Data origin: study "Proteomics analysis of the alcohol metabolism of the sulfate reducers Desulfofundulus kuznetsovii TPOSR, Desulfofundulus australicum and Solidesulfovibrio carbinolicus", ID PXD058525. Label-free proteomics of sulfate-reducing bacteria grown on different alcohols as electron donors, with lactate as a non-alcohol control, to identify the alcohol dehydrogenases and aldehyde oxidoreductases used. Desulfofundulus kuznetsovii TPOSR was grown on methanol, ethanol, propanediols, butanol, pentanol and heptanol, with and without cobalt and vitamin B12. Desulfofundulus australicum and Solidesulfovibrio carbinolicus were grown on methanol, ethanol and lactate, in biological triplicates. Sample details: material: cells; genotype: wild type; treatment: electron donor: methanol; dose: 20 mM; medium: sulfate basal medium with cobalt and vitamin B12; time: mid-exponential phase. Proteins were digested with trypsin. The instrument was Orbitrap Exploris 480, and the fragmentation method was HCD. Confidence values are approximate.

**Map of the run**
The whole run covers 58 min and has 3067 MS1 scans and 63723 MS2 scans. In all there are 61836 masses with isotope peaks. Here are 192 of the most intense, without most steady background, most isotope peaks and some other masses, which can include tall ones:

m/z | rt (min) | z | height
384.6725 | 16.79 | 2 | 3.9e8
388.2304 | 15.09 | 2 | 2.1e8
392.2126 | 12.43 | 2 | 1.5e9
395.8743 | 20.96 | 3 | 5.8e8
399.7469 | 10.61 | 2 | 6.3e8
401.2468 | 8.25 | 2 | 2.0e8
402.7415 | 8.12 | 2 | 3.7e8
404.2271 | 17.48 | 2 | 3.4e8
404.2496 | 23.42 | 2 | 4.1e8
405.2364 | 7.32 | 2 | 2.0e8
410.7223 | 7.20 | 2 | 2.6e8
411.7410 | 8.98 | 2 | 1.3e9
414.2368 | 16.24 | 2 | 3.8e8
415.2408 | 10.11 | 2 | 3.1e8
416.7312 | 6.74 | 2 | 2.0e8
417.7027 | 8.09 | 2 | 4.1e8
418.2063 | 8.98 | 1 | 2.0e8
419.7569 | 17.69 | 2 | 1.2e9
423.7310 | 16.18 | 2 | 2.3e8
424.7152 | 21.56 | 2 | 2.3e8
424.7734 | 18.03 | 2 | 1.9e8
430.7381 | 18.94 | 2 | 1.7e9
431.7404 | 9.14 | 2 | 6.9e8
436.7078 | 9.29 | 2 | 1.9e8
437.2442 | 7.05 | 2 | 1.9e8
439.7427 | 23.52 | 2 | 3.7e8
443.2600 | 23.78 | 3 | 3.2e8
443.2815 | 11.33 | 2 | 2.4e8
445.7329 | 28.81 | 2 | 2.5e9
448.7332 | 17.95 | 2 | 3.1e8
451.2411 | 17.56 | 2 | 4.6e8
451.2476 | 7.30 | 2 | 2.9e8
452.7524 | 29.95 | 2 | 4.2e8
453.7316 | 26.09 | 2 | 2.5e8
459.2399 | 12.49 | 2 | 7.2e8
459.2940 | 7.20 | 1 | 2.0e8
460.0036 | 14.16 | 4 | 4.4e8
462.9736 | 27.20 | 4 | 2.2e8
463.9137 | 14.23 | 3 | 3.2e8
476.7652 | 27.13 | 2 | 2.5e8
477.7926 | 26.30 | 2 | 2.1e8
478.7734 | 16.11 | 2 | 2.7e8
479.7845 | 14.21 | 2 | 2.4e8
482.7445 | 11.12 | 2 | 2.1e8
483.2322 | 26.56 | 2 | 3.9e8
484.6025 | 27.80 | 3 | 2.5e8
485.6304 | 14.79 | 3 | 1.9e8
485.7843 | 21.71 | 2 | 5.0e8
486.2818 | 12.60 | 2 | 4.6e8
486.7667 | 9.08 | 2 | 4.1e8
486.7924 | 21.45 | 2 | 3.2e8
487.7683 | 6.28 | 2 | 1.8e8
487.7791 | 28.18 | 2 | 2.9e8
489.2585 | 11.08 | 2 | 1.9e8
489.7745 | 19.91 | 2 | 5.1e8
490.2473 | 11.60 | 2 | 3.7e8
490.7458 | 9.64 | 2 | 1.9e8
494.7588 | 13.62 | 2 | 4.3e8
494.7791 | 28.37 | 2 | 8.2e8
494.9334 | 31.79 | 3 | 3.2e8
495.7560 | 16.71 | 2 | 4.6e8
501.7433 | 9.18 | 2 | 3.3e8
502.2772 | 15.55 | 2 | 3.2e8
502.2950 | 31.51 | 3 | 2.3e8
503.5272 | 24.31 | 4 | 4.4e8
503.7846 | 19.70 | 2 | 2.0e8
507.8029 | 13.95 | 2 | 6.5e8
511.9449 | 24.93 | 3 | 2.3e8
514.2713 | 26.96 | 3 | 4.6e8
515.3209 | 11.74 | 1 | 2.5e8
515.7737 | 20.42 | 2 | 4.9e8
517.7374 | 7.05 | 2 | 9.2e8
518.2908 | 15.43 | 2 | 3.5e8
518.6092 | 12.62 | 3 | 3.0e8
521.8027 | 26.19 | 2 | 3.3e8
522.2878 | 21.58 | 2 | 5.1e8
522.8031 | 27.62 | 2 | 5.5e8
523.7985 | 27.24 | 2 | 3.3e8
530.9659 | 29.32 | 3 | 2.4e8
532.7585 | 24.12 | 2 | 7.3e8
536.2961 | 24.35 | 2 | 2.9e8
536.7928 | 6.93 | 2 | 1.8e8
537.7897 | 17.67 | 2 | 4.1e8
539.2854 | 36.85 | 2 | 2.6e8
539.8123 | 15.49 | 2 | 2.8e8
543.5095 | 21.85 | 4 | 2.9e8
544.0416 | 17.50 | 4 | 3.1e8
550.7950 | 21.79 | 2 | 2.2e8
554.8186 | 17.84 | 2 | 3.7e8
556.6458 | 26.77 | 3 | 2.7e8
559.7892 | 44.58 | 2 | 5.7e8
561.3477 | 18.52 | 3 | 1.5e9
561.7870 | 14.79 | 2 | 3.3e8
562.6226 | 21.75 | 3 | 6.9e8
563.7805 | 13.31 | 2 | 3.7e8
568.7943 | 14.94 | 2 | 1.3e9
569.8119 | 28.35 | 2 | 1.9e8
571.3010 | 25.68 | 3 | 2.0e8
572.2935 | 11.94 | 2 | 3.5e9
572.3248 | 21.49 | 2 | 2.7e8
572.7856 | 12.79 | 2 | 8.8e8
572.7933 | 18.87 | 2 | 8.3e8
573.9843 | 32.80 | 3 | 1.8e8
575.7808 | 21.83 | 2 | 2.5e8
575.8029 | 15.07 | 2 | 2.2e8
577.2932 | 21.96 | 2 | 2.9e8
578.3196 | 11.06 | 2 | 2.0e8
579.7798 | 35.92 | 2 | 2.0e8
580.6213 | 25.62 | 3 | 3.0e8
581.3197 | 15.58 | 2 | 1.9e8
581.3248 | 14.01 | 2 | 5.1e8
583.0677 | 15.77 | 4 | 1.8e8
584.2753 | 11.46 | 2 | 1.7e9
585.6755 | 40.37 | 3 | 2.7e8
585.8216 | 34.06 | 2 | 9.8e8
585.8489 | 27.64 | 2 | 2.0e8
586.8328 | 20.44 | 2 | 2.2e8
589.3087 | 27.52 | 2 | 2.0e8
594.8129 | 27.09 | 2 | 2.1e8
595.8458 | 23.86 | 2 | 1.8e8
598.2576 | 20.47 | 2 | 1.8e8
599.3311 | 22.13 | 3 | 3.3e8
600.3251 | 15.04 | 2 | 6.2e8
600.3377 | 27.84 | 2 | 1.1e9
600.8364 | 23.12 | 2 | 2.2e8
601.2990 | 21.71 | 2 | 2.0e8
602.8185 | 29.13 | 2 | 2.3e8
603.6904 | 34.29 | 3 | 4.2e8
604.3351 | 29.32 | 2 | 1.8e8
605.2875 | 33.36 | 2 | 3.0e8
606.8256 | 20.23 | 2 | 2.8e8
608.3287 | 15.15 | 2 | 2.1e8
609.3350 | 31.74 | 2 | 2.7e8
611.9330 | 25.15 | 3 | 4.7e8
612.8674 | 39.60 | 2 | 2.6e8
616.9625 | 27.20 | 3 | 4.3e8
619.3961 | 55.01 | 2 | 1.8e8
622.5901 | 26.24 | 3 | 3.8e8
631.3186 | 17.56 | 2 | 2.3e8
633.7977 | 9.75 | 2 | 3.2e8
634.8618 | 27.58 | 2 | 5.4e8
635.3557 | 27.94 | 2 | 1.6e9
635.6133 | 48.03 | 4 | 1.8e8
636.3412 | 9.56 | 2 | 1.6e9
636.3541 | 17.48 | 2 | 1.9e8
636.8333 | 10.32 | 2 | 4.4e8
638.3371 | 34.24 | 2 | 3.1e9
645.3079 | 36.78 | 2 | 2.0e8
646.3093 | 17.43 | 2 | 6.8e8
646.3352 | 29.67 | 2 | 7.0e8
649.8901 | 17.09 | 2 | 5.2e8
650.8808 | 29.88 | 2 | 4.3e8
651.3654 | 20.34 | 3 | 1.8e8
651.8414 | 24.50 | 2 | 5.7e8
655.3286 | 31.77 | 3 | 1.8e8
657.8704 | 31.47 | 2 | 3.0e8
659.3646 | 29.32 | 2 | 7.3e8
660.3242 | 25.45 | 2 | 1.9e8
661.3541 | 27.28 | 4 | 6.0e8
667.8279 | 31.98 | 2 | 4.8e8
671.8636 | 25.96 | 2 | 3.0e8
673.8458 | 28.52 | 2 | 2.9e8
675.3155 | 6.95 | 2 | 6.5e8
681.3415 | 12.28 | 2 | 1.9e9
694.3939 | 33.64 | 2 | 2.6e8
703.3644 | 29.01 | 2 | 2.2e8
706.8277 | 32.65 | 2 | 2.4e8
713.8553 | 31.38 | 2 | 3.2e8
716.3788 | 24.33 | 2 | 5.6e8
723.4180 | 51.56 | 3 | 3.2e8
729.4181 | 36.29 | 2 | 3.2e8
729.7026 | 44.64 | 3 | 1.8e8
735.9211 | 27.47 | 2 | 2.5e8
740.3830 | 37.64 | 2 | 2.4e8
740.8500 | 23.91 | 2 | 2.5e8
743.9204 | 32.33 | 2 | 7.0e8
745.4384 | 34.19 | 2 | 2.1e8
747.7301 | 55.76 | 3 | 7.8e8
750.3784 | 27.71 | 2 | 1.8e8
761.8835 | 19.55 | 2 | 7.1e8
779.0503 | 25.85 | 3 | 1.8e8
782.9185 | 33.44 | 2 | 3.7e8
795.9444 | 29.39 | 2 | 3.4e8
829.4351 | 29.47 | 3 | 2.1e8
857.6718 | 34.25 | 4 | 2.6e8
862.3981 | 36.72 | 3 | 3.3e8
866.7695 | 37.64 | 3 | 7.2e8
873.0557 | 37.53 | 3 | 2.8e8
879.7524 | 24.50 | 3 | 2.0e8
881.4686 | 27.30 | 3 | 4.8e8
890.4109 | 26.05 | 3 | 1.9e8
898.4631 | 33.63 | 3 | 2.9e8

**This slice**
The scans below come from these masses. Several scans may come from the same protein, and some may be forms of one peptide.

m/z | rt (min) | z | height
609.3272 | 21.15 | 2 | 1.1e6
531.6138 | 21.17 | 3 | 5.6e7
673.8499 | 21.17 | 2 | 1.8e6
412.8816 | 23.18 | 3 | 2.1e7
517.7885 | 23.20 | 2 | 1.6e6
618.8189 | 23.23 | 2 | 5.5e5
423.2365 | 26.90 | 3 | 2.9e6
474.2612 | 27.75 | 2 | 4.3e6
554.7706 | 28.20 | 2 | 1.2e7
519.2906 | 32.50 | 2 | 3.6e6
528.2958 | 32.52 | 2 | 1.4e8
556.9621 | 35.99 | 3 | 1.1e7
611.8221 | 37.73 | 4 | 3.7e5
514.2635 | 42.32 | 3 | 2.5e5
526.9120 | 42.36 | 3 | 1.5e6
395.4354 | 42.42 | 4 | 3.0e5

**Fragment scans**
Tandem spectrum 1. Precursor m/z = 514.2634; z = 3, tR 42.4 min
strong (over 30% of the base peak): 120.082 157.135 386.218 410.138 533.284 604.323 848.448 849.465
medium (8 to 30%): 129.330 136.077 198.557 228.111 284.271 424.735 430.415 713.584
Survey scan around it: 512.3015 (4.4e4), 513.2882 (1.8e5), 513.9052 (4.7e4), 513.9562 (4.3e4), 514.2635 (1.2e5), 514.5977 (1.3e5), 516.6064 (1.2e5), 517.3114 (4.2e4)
Putative peptide: ALYMDVPFAFPNR - 0.90
Protein: Heterodisulfide reductase subunit A (C3Y92_17700, A0A4P6I4P8, Solidesulfovibrio carbinolicus)
Marked peaks:
386.218 y3+
533.284 y4+
604.323 y5+
848.448 y7+
157.135 a2+
410.138 YMD internal
120.082 immonium F
136.077 immonium Y

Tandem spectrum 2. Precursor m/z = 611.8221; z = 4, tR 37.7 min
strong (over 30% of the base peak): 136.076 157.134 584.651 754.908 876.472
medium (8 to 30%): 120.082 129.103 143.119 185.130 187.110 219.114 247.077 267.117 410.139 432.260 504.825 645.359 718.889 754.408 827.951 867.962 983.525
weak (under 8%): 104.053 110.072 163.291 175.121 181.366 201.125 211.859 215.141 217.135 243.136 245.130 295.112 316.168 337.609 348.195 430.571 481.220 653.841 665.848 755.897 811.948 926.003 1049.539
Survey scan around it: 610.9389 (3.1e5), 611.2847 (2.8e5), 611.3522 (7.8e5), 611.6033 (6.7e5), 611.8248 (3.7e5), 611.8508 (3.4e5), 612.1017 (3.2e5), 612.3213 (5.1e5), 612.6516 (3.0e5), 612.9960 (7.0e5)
Putative peptide: ALYMDVPFAFPNRYVLDKER - 0.99
Protein: Heterodisulfide reductase subunit A (C3Y92_17700, A0A4P6I4P8, Solidesulfovibrio carbinolicus)
Marked peaks:
175.121 y1+
432.260 y3+
645.359 y10++
430.571 y10+++
718.889 y11++
754.408 y12++
827.951 y13++
876.472 y14++
584.651 y14+++
926.003 y15++
983.525 y16++
185.130 b2+
348.195 b3+
867.962 y14-NH3++
157.134 a2+
217.135 PF-CO internal
219.114 FA internal
245.130 PF internal
247.077 MD internal
267.117 YM-CO internal
295.112 YM internal
316.168 PFA internal
410.139 YMD internal
104.053 immonium M
120.082 immonium F
136.076 immonium Y
754.908 y12++ isotope

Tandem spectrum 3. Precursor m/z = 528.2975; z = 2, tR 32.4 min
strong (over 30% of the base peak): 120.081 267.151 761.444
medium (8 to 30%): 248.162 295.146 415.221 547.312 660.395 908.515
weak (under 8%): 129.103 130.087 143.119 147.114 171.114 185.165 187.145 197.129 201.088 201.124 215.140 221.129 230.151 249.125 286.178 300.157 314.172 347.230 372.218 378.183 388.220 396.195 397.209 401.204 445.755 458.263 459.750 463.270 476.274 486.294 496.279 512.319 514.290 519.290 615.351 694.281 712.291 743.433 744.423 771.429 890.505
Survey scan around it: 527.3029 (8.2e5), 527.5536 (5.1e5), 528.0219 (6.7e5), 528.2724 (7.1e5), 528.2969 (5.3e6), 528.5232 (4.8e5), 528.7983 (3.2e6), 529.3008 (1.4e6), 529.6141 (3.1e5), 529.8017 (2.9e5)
Putative peptide: FFTLAEVTK - 0.99
Protein: Heterodisulfide reductase subunit A (C3Y92_17700, A0A4P6I4P8, Solidesulfovibrio carbinolicus)
Marked peaks:
147.114 y1+
248.162 y2+
347.230 y3+
476.274 y4+
547.312 y5+
660.395 y6+
761.444 y7+
908.515 y8+
295.146 b2+
396.195 b3+
129.103 y1-H2O+
130.087 y1-NH3+
230.151 y2-H2O+
458.263 y4-H2O+
743.433 y7-H2O+
744.423 y7-NH3+
372.218 y7-H2O++
890.505 y8-H2O+
445.755 y8-H2O++
378.183 b3-H2O+
267.151 a2+
519.290 prec-H2O++
187.145 TL-CO internal
197.129 TL-H2O internal
201.088 AE internal
201.124 VT internal
215.140 TL internal
221.129 FT-CO internal
249.125 FT internal
286.178 TLA internal
300.157 AEV internal
314.172 LAE internal
401.204 AEVT internal
415.221 TLAE internal
120.081 immonium F

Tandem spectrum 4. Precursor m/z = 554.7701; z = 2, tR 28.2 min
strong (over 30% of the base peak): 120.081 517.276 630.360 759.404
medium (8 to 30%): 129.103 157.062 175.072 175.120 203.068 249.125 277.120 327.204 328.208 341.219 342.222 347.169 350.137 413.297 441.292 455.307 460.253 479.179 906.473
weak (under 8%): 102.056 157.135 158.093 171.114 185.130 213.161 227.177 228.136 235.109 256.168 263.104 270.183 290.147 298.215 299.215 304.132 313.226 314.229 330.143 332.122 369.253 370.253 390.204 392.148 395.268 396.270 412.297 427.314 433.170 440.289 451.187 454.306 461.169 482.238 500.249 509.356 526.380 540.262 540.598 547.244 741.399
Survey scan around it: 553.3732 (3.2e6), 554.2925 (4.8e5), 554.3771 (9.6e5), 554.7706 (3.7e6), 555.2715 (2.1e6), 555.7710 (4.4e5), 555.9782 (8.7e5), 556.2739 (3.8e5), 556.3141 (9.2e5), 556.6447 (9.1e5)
Putative peptide: SDFELGLGDR - 0.99
Protein: Heterodisulfide reductase subunit A (C3Y92_17700, A0A4P6I4P8, Solidesulfovibrio carbinolicus)
Marked peaks:
175.120 y1+
290.147 y2+
347.169 y3+
460.253 y4+
517.276 y5+
630.360 y6+
759.404 y7+
906.473 y8+
203.068 b2+
350.137 b3+
479.179 b4+
158.093 y1-NH3+
330.143 y3-NH3+
500.249 y5-NH3+
741.399 y7-H2O+
332.122 b3-H2O+
461.169 b4-H2O+
175.072 a2+
451.187 a4+
171.114 LG internal
228.136 GLG internal
235.109 DF-CO internal
249.125 FE-CO internal
263.104 DF internal
277.120 FE internal
341.219 LGLG internal
390.204 FEL internal
392.148 DFE internal
102.056 immonium E
120.081 immonium F

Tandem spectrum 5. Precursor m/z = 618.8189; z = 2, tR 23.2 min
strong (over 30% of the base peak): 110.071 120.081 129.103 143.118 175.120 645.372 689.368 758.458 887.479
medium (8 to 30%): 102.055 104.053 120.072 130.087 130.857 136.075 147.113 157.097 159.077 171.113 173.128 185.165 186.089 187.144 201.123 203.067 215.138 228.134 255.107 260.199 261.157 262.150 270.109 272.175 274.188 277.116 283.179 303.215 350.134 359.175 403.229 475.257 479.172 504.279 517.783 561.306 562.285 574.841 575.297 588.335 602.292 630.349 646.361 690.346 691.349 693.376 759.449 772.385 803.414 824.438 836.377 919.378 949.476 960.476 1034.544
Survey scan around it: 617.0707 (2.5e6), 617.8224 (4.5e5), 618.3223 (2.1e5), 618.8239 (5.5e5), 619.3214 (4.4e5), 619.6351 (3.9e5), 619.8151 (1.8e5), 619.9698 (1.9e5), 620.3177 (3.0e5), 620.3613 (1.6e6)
Relative to scan 4, this peptide measures about 128.10 Da heavier. The peaks in common include scan 4's b2+, b3+ and b4+. Shifted by that mass: that scan's y1+ to 303.215 (y2+ here), y3+ to 475.257 (y4+ here), y5+ to 645.372 (y6+ here), y6+ to 758.458 (y7+ here).
Putative peptide: SDFELGLGDRK - 0.99
Protein: Heterodisulfide reductase subunit A (C3Y92_17700, A0A4P6I4P8, Solidesulfovibrio carbinolicus)
Marked peaks:
147.113 y1+
303.215 y2+
475.257 y4+
588.335 y5+
645.372 y6+
758.458 y7+
887.479 y8+
1034.544 y9+
517.783 y9++
575.297 y10++
203.067 b2+
350.134 b3+
479.172 b4+
129.103 y1-H2O+
130.087 y1-NH3+
228.134 GLG internal
102.055 immonium E
120.081 immonium F

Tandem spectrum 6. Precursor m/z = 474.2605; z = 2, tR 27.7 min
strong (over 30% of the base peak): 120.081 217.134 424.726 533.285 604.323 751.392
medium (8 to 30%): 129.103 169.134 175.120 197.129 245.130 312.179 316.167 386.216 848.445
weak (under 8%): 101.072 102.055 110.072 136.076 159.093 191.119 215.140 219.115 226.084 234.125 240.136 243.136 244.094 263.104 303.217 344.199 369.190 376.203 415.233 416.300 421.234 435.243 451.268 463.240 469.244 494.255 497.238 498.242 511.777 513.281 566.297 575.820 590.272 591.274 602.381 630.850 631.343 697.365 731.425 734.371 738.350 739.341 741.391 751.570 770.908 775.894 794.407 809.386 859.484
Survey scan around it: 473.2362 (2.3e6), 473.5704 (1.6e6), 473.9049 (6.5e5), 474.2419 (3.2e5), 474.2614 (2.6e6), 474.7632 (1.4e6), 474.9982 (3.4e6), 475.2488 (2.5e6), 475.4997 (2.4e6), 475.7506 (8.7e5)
Compared with scan 1, this peptide measures about 593.26 Da lighter. Shared peaks include scan 1's y3+, y4+, y5+ and y7+.
Putative peptide: VPFAFPNR - 0.99
Protein: Heterodisulfide reductase subunit A (C3Y92_17700, A0A4P6I4P8, Solidesulfovibrio carbinolicus)
Marked peaks:
175.120 y1+
386.216 y3+
533.285 y4+
604.323 y5+
751.392 y6+
376.203 y6++
848.445 y7+
424.726 y7++
197.129 b2+
344.199 b3+
415.233 b4+
369.190 y3-NH3+
734.371 y6-NH3+
169.134 a2+
191.119 FA-CO internal
217.134 PF-CO internal
219.115 FA internal
245.130 PF internal
316.167 PFA internal
463.240 PFAF internal
120.081 immonium F

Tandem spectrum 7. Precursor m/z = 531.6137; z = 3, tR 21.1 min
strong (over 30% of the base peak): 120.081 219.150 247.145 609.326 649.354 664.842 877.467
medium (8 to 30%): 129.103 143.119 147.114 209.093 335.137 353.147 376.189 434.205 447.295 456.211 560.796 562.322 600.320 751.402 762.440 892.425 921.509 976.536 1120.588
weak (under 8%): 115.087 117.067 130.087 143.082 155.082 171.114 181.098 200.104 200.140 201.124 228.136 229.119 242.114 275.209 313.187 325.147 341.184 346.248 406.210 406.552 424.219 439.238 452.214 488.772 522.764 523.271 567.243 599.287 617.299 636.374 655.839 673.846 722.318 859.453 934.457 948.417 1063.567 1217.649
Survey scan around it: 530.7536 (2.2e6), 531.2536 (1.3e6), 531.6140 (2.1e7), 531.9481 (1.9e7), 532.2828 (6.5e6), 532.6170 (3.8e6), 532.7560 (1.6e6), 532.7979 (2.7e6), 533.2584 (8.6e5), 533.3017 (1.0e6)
Putative peptide: FVEPGSVDLSDTAKK - 0.99
Protein: Heterodisulfide reductase subunit A (C3Y92_17700, A0A4P6I4P8, Solidesulfovibrio carbinolicus)
Marked peaks:
147.114 y1+
275.209 y2+
346.248 y3+
447.295 y4+
562.322 y5+
649.354 y6+
762.440 y7+
877.467 y8+
439.238 y8++
976.536 y9+
488.772 y9++
1063.567 y10+
1120.588 y11+
560.796 y11++
1217.649 y12+
609.326 y12++
406.552 y12+++
673.846 y13++
247.145 b2+
376.189 b3+
617.299 b6+
129.103 y1-H2O+
130.087 y1-NH3+
859.453 y8-H2O+
600.320 y12-H2O++
664.842 y13-H2O++
599.287 b6-H2O+
219.150 a2+
155.082 PG internal
200.140 AK internal
201.124 LS internal
229.119 VE internal
242.114 PGS internal
341.184 PGSV internal
456.211 PGSVD internal
120.081 immonium F
Probably mixed in: AAGIDYQVVK/2 at m/z 532.30, with b2+ 143.082, b3+ 200.104, b4+ 313.187, y5+ 636.374, y6+ 751.402, y8+ 921.509

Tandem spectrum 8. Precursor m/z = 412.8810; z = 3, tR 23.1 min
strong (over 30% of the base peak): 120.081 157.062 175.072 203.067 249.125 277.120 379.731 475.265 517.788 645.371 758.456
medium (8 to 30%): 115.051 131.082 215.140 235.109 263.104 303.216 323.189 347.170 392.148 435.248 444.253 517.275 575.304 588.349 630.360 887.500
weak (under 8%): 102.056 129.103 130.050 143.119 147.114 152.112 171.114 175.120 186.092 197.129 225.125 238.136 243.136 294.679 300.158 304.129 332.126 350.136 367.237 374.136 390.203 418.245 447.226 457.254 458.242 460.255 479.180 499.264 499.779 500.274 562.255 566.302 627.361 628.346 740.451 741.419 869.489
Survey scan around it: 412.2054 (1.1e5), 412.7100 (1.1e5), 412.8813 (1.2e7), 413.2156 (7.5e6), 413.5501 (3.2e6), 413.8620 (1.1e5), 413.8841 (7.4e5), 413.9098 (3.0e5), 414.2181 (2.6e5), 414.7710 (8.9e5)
Same neutral mass as scan 5, at another charge and at about the same time. The peaks in common include that scan's y1+, y2+, y4+, y5+, y6+, y7+, y9++ and y10++.
Putative peptide: SDFELGLGDRK - 0.99
Protein: Heterodisulfide reductase subunit A (C3Y92_17700, A0A4P6I4P8, Solidesulfovibrio carbinolicus)
Marked peaks:
147.114 y1+
303.216 y2+
152.112 y2++
418.245 y3+
475.265 y4+
238.136 y4++
588.349 y5+
294.679 y5++
645.371 y6+
323.189 y6++
758.456 y7+
379.731 y7++
887.500 y8+
444.253 y8++
517.788 y9++
575.304 y10++
203.067 b2+
350.136 b3+
479.180 b4+
129.103 y1-H2O+
457.254 y4-H2O+
458.242 y4-NH3+
627.361 y6-H2O+
628.346 y6-NH3+
740.451 y7-H2O+
869.489 y8-H2O+
435.248 y8-H2O++
566.302 y10-H2O++
332.126 b3-H2O+
175.072 a2+
143.119 LG-CO internal
171.114 LG internal
215.140 EL-CO internal
225.125 EL-H2O internal
235.109 DF-CO internal
243.136 EL internal
249.125 FE-CO internal
263.104 DF internal
277.120 FE internal
300.158 ELG internal
374.136 DFE-H2O internal
390.203 FEL internal
392.148 DFE internal
447.226 FELG internal
102.056 immonium E
120.081 immonium F

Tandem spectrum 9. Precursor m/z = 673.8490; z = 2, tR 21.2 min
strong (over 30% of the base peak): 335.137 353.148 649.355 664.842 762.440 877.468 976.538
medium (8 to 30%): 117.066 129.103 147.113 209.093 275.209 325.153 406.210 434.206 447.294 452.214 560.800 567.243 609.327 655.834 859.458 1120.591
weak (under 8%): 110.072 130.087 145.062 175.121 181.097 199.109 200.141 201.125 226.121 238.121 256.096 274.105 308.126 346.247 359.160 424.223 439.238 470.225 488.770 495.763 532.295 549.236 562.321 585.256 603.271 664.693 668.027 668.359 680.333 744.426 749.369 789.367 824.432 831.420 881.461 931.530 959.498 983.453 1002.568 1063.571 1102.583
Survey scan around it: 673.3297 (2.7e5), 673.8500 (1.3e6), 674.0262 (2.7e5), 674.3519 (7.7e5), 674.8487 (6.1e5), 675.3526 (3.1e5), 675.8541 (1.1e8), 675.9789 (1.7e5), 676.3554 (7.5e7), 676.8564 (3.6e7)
Compared with scan 7, the neutral mass is about 246.14 Da lighter. The two peak together, so the shorter may have broken off the longer in the ion source. Recurring here: scan 7's y8+, y8++, y9+, y9++, y10+, y11+, y11++ and y12++.
Putative peptide: EPGSVDLSDTAKK - 0.99
Protein: Heterodisulfide reductase subunit A (C3Y92_17700, A0A4P6I4P8, Solidesulfovibrio carbinolicus)
Marked peaks:
147.113 y1+
275.209 y2+
346.247 y3+
447.294 y4+
562.321 y5+
649.355 y6+
762.440 y7+
877.468 y8+
439.238 y8++
976.538 y9+
488.770 y9++
1063.571 y10+
1120.591 y11+
560.800 y11++
609.327 y12++
470.225 b5+
585.256 b6+
129.103 y1-H2O+
130.087 y1-NH3+
744.426 y7-H2O+
859.458 y8-H2O+
1102.583 y11-H2O+
209.093 b2-H2O+
353.148 b4-H2O+
452.214 b5-H2O+
567.243 b6-H2O+
680.333 b7-H2O+
199.109 a2+
664.842 prec-H2O++
117.066 GS-CO internal
145.062 GS internal
200.141 AK internal
201.125 LS internal
359.160 GSVD internal

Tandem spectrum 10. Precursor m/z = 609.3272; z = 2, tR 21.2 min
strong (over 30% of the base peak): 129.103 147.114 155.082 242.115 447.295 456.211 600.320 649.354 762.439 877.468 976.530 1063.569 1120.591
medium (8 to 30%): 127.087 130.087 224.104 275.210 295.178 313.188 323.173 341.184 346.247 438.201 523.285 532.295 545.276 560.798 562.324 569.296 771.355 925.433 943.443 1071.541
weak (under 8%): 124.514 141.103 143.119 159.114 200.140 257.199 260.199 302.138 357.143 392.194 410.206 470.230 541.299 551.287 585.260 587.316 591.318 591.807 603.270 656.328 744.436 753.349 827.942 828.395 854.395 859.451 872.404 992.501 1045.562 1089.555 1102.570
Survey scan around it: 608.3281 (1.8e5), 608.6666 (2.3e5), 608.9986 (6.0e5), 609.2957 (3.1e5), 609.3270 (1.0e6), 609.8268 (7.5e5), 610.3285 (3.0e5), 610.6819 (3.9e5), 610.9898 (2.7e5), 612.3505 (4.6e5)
Relative to scan 9, this peptide measures about 129.04 Da lighter. The two peak together, so the shorter may have broken off the longer in the ion source. Shared peaks include that scan's y5+, y6+, y7+, y8+, y9+, y10+, y11+ and y11++. Moved by the same mass: that scan's b5+ to 341.184 (b4+ here), b6+ to 456.211 (b5+ here).
Putative peptide: PGSVDLSDTAKK - 0.99
Protein: Heterodisulfide reductase subunit A (C3Y92_17700, A0A4P6I4P8, Solidesulfovibrio carbinolicus)
Marked peaks:
147.114 y1+
275.210 y2+
346.247 y3+
447.295 y4+
562.324 y5+
649.354 y6+
762.439 y7+
877.468 y8+
976.530 y9+
1063.569 y10+
1120.591 y11+
560.798 y11++
155.082 b2+
242.115 b3+
341.184 b4+
456.211 b5+
569.296 b6+
656.328 b7+
771.355 b8+
872.404 b9+
943.443 b10+
1071.541 b11+
129.103 y1-H2O+
130.087 y1-NH3+
257.199 y2-H2O+
744.436 y7-H2O+
859.451 y8-H2O+
1045.562 y10-H2O+
523.285 y10-H2O++
1102.570 y11-H2O+
224.104 b3-H2O+
323.173 b4-H2O+
438.201 b5-H2O+
551.287 b6-H2O+
753.349 b8-H2O+
854.395 b9-H2O+
925.433 b10-H2O+
127.087 a2+
313.188 a4+
541.299 a6+
600.320 prec-H2O++
200.140 AK internal
302.138 SVD internal

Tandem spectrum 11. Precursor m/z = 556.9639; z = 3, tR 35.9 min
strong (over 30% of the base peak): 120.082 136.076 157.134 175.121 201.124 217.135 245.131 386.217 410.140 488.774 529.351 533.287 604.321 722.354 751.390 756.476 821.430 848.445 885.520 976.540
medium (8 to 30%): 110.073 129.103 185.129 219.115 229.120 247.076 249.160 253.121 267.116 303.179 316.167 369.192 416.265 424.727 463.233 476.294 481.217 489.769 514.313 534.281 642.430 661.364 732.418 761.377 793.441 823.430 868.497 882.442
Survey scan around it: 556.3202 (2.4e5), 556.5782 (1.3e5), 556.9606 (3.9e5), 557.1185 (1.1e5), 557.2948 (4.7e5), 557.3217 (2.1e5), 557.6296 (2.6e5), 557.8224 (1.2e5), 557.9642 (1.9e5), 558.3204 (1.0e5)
Against scan 1, this peptide measures about 128.10 Da heavier. Recurring here: that scan's y3+, y4+, y5+ and y7+.
Putative peptide: KALYMDVPFAFPNR - 0.99
Protein: Heterodisulfide reductase subunit A (C3Y92_17700, A0A4P6I4P8, Solidesulfovibrio carbinolicus)
Marked peaks:
175.121 y1+
386.217 y3+
533.287 y4+
604.321 y5+
751.390 y6+
848.445 y7+
424.727 y7++
476.294 b4+
722.354 b6+
821.430 b7+
369.192 y3-NH3+
157.134 AL-CO internal
185.129 AL internal
217.135 PF-CO internal
219.115 FA internal
245.131 PF internal
247.076 MD internal
316.167 PFA internal
410.140 YMD internal
463.233 PFAF internal
120.082 immonium F
136.076 immonium Y
Probably mixed in: DIENLLLQR/2 at m/z 557.32, with b2+ 229.120, y2+ 303.179, y3+ 416.265, y4+ 529.351, y5+ 642.430, y6+ 756.476, y7+ 885.520

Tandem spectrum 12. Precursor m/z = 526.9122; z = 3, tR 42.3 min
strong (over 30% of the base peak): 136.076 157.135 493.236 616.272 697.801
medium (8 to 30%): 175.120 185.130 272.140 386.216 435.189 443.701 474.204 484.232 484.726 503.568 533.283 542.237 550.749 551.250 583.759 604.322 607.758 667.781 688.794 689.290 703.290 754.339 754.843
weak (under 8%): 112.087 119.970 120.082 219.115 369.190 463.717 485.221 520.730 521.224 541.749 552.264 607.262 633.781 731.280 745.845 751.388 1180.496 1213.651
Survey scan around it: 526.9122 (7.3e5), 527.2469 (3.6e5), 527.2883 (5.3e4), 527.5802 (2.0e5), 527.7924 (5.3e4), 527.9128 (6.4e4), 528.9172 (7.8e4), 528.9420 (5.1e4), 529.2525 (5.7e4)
Compared with scan 1, this peptide measures about 37.95 Da heavier. The peaks in common include that scan's y3+, y4+ and y5+.
Putative peptide: ALYMDVPFAFPNR with a calcium ion in place of two protons (+37.947 Da); the site is not settled - 0.90
Protein: Heterodisulfide reductase subunit A (C3Y92_17700, A0A4P6I4P8, Solidesulfovibrio carbinolicus)
Marked peaks:
175.120 y1+
386.216 y3+
533.283 y4+
604.322 y5+
751.388 y6+
550.749 y9++
616.272 y10++
697.801 y11++
754.339 y12++
185.130 b2+
731.280 b6+
272.140 y2-NH3+
369.190 y3-NH3+
541.749 y9-H2O++
542.237 y9-NH3++
607.262 y10-H2O++
607.758 y10-NH3++
688.794 y11-H2O++
689.290 y11-NH3++
157.135 a2+
219.115 FA internal
112.087 immonium R-NH3
120.082 immonium F
136.076 immonium Y
551.250 y9++ isotope
754.843 y12++ isotope

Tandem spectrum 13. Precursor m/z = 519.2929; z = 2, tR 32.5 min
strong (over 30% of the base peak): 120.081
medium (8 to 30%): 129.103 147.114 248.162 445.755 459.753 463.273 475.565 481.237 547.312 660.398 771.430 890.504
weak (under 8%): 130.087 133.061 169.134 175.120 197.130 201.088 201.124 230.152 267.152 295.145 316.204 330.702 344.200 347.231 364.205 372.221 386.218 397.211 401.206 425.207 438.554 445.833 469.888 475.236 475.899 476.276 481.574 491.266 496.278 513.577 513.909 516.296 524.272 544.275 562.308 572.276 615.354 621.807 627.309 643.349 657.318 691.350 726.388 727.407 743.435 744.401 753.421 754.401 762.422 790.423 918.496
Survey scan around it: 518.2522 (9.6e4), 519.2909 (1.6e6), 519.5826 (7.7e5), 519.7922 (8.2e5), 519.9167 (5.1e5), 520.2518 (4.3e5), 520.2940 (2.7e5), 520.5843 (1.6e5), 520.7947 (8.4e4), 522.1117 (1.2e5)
Against scan 3, the neutral mass is about 18.01 Da lighter. The peaks in common include that scan's b2+, y1+, y2+, y3+, y4+, y5+ and y6+. Moved by the same mass: scan 3's y7+ to 743.435, y8+ to 890.504.
Putative peptide: FFT[Dehydrated]LAEVTK - 0.90
Protein: Heterodisulfide reductase subunit A (C3Y92_17700, A0A4P6I4P8, Solidesulfovibrio carbinolicus)
Marked peaks:
147.114 y1+
248.162 y2+
347.231 y3+
476.276 y4+
547.312 y5+
660.398 y6+
330.702 y6++
743.435 y7+
372.221 y7++
890.504 y8+
445.755 y8++
295.145 b2+
491.266 b4+
562.308 b5+
691.350 b6+
790.423 b7+
129.103 y1-H2O+
130.087 y1-NH3+
230.152 y2-H2O+
267.152 a2+
463.273 a4+
762.422 a7+
169.134 T[Dehydrated]L-CO internal
197.130 T[Dehydrated]L internal
201.088 AE internal
201.124 VT internal
344.200 FT[Dehydrated]L internal
397.211 T[Dehydrated]LAE internal
401.206 AEVT internal
120.081 immonium F

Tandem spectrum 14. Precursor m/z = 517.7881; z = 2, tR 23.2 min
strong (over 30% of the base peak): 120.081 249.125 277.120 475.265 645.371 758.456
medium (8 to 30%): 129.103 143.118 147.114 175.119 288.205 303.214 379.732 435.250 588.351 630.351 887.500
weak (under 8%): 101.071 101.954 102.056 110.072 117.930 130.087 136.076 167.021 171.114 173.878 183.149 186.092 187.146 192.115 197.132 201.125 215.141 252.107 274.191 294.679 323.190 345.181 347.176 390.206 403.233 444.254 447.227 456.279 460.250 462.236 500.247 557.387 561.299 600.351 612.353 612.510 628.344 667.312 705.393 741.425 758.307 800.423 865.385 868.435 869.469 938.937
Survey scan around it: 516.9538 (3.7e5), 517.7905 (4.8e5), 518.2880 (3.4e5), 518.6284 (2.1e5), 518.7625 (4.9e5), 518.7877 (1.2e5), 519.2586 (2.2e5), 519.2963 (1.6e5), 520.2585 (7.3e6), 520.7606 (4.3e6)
Relative to scan 8, this peptide measures about 202.06 Da lighter. The two peak together, so the shorter may have broken off the longer in the ion source. Shared peaks include scan 8's y5+, y5++, y6+, y6++, y7+, y7++, y8+ and y8++. Moved by the same mass: scan 8's b4+ to 277.120 (b2+ here).
Putative peptide: FELGLGDRK - 0.99
Protein: Heterodisulfide reductase subunit A (C3Y92_17700, A0A4P6I4P8, Solidesulfovibrio carbinolicus)
Marked peaks:
147.114 y1+
303.214 y2+
475.265 y4+
588.351 y5+
294.679 y5++
645.371 y6+
323.190 y6++
758.456 y7+
379.732 y7++
887.500 y8+
444.254 y8++
277.120 b2+
390.206 b3+
447.227 b4+
129.103 y1-H2O+
130.087 y1-NH3+
628.344 y6-NH3+
741.425 y7-NH3+
435.250 y8-H2O++
249.125 a2+
143.118 LG-CO internal
171.114 LG internal
102.056 immonium E
120.081 immonium F

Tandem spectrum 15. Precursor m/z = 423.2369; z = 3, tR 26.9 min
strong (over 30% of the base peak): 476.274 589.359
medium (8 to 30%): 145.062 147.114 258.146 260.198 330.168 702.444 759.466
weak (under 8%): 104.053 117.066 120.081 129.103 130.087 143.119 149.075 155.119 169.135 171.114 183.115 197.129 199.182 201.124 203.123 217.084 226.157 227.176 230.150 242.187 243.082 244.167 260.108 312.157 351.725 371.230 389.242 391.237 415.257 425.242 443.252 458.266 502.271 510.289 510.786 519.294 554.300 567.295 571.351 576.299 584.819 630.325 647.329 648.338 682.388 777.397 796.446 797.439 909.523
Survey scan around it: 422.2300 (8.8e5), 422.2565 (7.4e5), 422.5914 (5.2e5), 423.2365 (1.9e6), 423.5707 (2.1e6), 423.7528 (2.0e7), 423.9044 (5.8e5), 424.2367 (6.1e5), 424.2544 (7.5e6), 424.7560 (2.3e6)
Putative peptide: VMQLNKYFPK - 0.90
Protein: Heterodisulfide reductase subunit A (C3Y92_17700, A0A4P6I4P8, Solidesulfovibrio carbinolicus)
Marked peaks:
147.114 y1+
244.167 y2+
391.237 y3+
554.300 y4+
682.388 y5+
796.446 y6+
909.523 y7+
519.294 y8++
584.819 y9++
129.103 y1-H2O+
130.087 y1-NH3+
226.157 y2-H2O+
510.786 y8-NH3++
576.299 y9-NH3++
203.123 a2+
104.053 immonium M
120.081 immonium F

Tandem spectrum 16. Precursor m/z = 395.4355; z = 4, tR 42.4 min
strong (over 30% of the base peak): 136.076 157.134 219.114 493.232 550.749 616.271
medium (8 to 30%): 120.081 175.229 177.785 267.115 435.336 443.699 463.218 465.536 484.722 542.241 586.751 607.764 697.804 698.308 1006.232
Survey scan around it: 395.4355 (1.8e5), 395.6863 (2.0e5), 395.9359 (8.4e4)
Putative peptide: no reliable match

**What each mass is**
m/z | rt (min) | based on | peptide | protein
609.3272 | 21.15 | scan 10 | PGSVDLSDTAKK | Heterodisulfide reductase subunit A (A0A4P6I4P8)
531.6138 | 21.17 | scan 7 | FVEPGSVDLSDTAKK | Heterodisulfide reductase subunit A (A0A4P6I4P8)
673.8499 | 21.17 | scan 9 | EPGSVDLSDTAKK | Heterodisulfide reductase subunit A (A0A4P6I4P8)
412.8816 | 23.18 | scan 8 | SDFELGLGDRK | Heterodisulfide reductase subunit A (A0A4P6I4P8)
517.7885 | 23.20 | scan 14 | FELGLGDRK | Heterodisulfide reductase subunit A (A0A4P6I4P8)
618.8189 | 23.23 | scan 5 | SDFELGLGDRK | Heterodisulfide reductase subunit A (A0A4P6I4P8)
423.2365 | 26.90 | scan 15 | VMQLNKYFPK | Heterodisulfide reductase subunit A (A0A4P6I4P8)
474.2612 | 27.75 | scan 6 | VPFAFPNR | Heterodisulfide reductase subunit A (A0A4P6I4P8)
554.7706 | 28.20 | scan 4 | SDFELGLGDR | Heterodisulfide reductase subunit A (A0A4P6I4P8)
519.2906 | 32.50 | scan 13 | FFT[Dehydrated]LAEVTK | Heterodisulfide reductase subunit A (A0A4P6I4P8)
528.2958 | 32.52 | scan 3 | FFTLAEVTK | Heterodisulfide reductase subunit A (A0A4P6I4P8)
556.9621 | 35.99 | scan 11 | KALYMDVPFAFPNR | Heterodisulfide reductase subunit A (A0A4P6I4P8)
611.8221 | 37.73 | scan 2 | ALYMDVPFAFPNRYVLDKER | Heterodisulfide reductase subunit A (A0A4P6I4P8)
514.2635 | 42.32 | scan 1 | ALYMDVPFAFPNR | Heterodisulfide reductase subunit A (A0A4P6I4P8)
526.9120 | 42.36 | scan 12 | ALYMDVPFAFPNR with a calcium ion in place of two protons (+37.947 Da) (unlocalised) | Heterodisulfide reductase subunit A (A0A4P6I4P8)
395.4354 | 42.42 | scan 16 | not assigned | -

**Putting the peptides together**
- Scans 1, 2, 3, 4, 5, 6, 7, 8, 9, 10, 11, 12, 13, 14 and 15: 12 peptides of Heterodisulfide reductase subunit A (C3Y92_17700, A0A4P6I4P8, Solidesulfovibrio carbinolicus). These scans cover residues 42-51, 74-82, 100-114 and 121-151 of its 413 residues.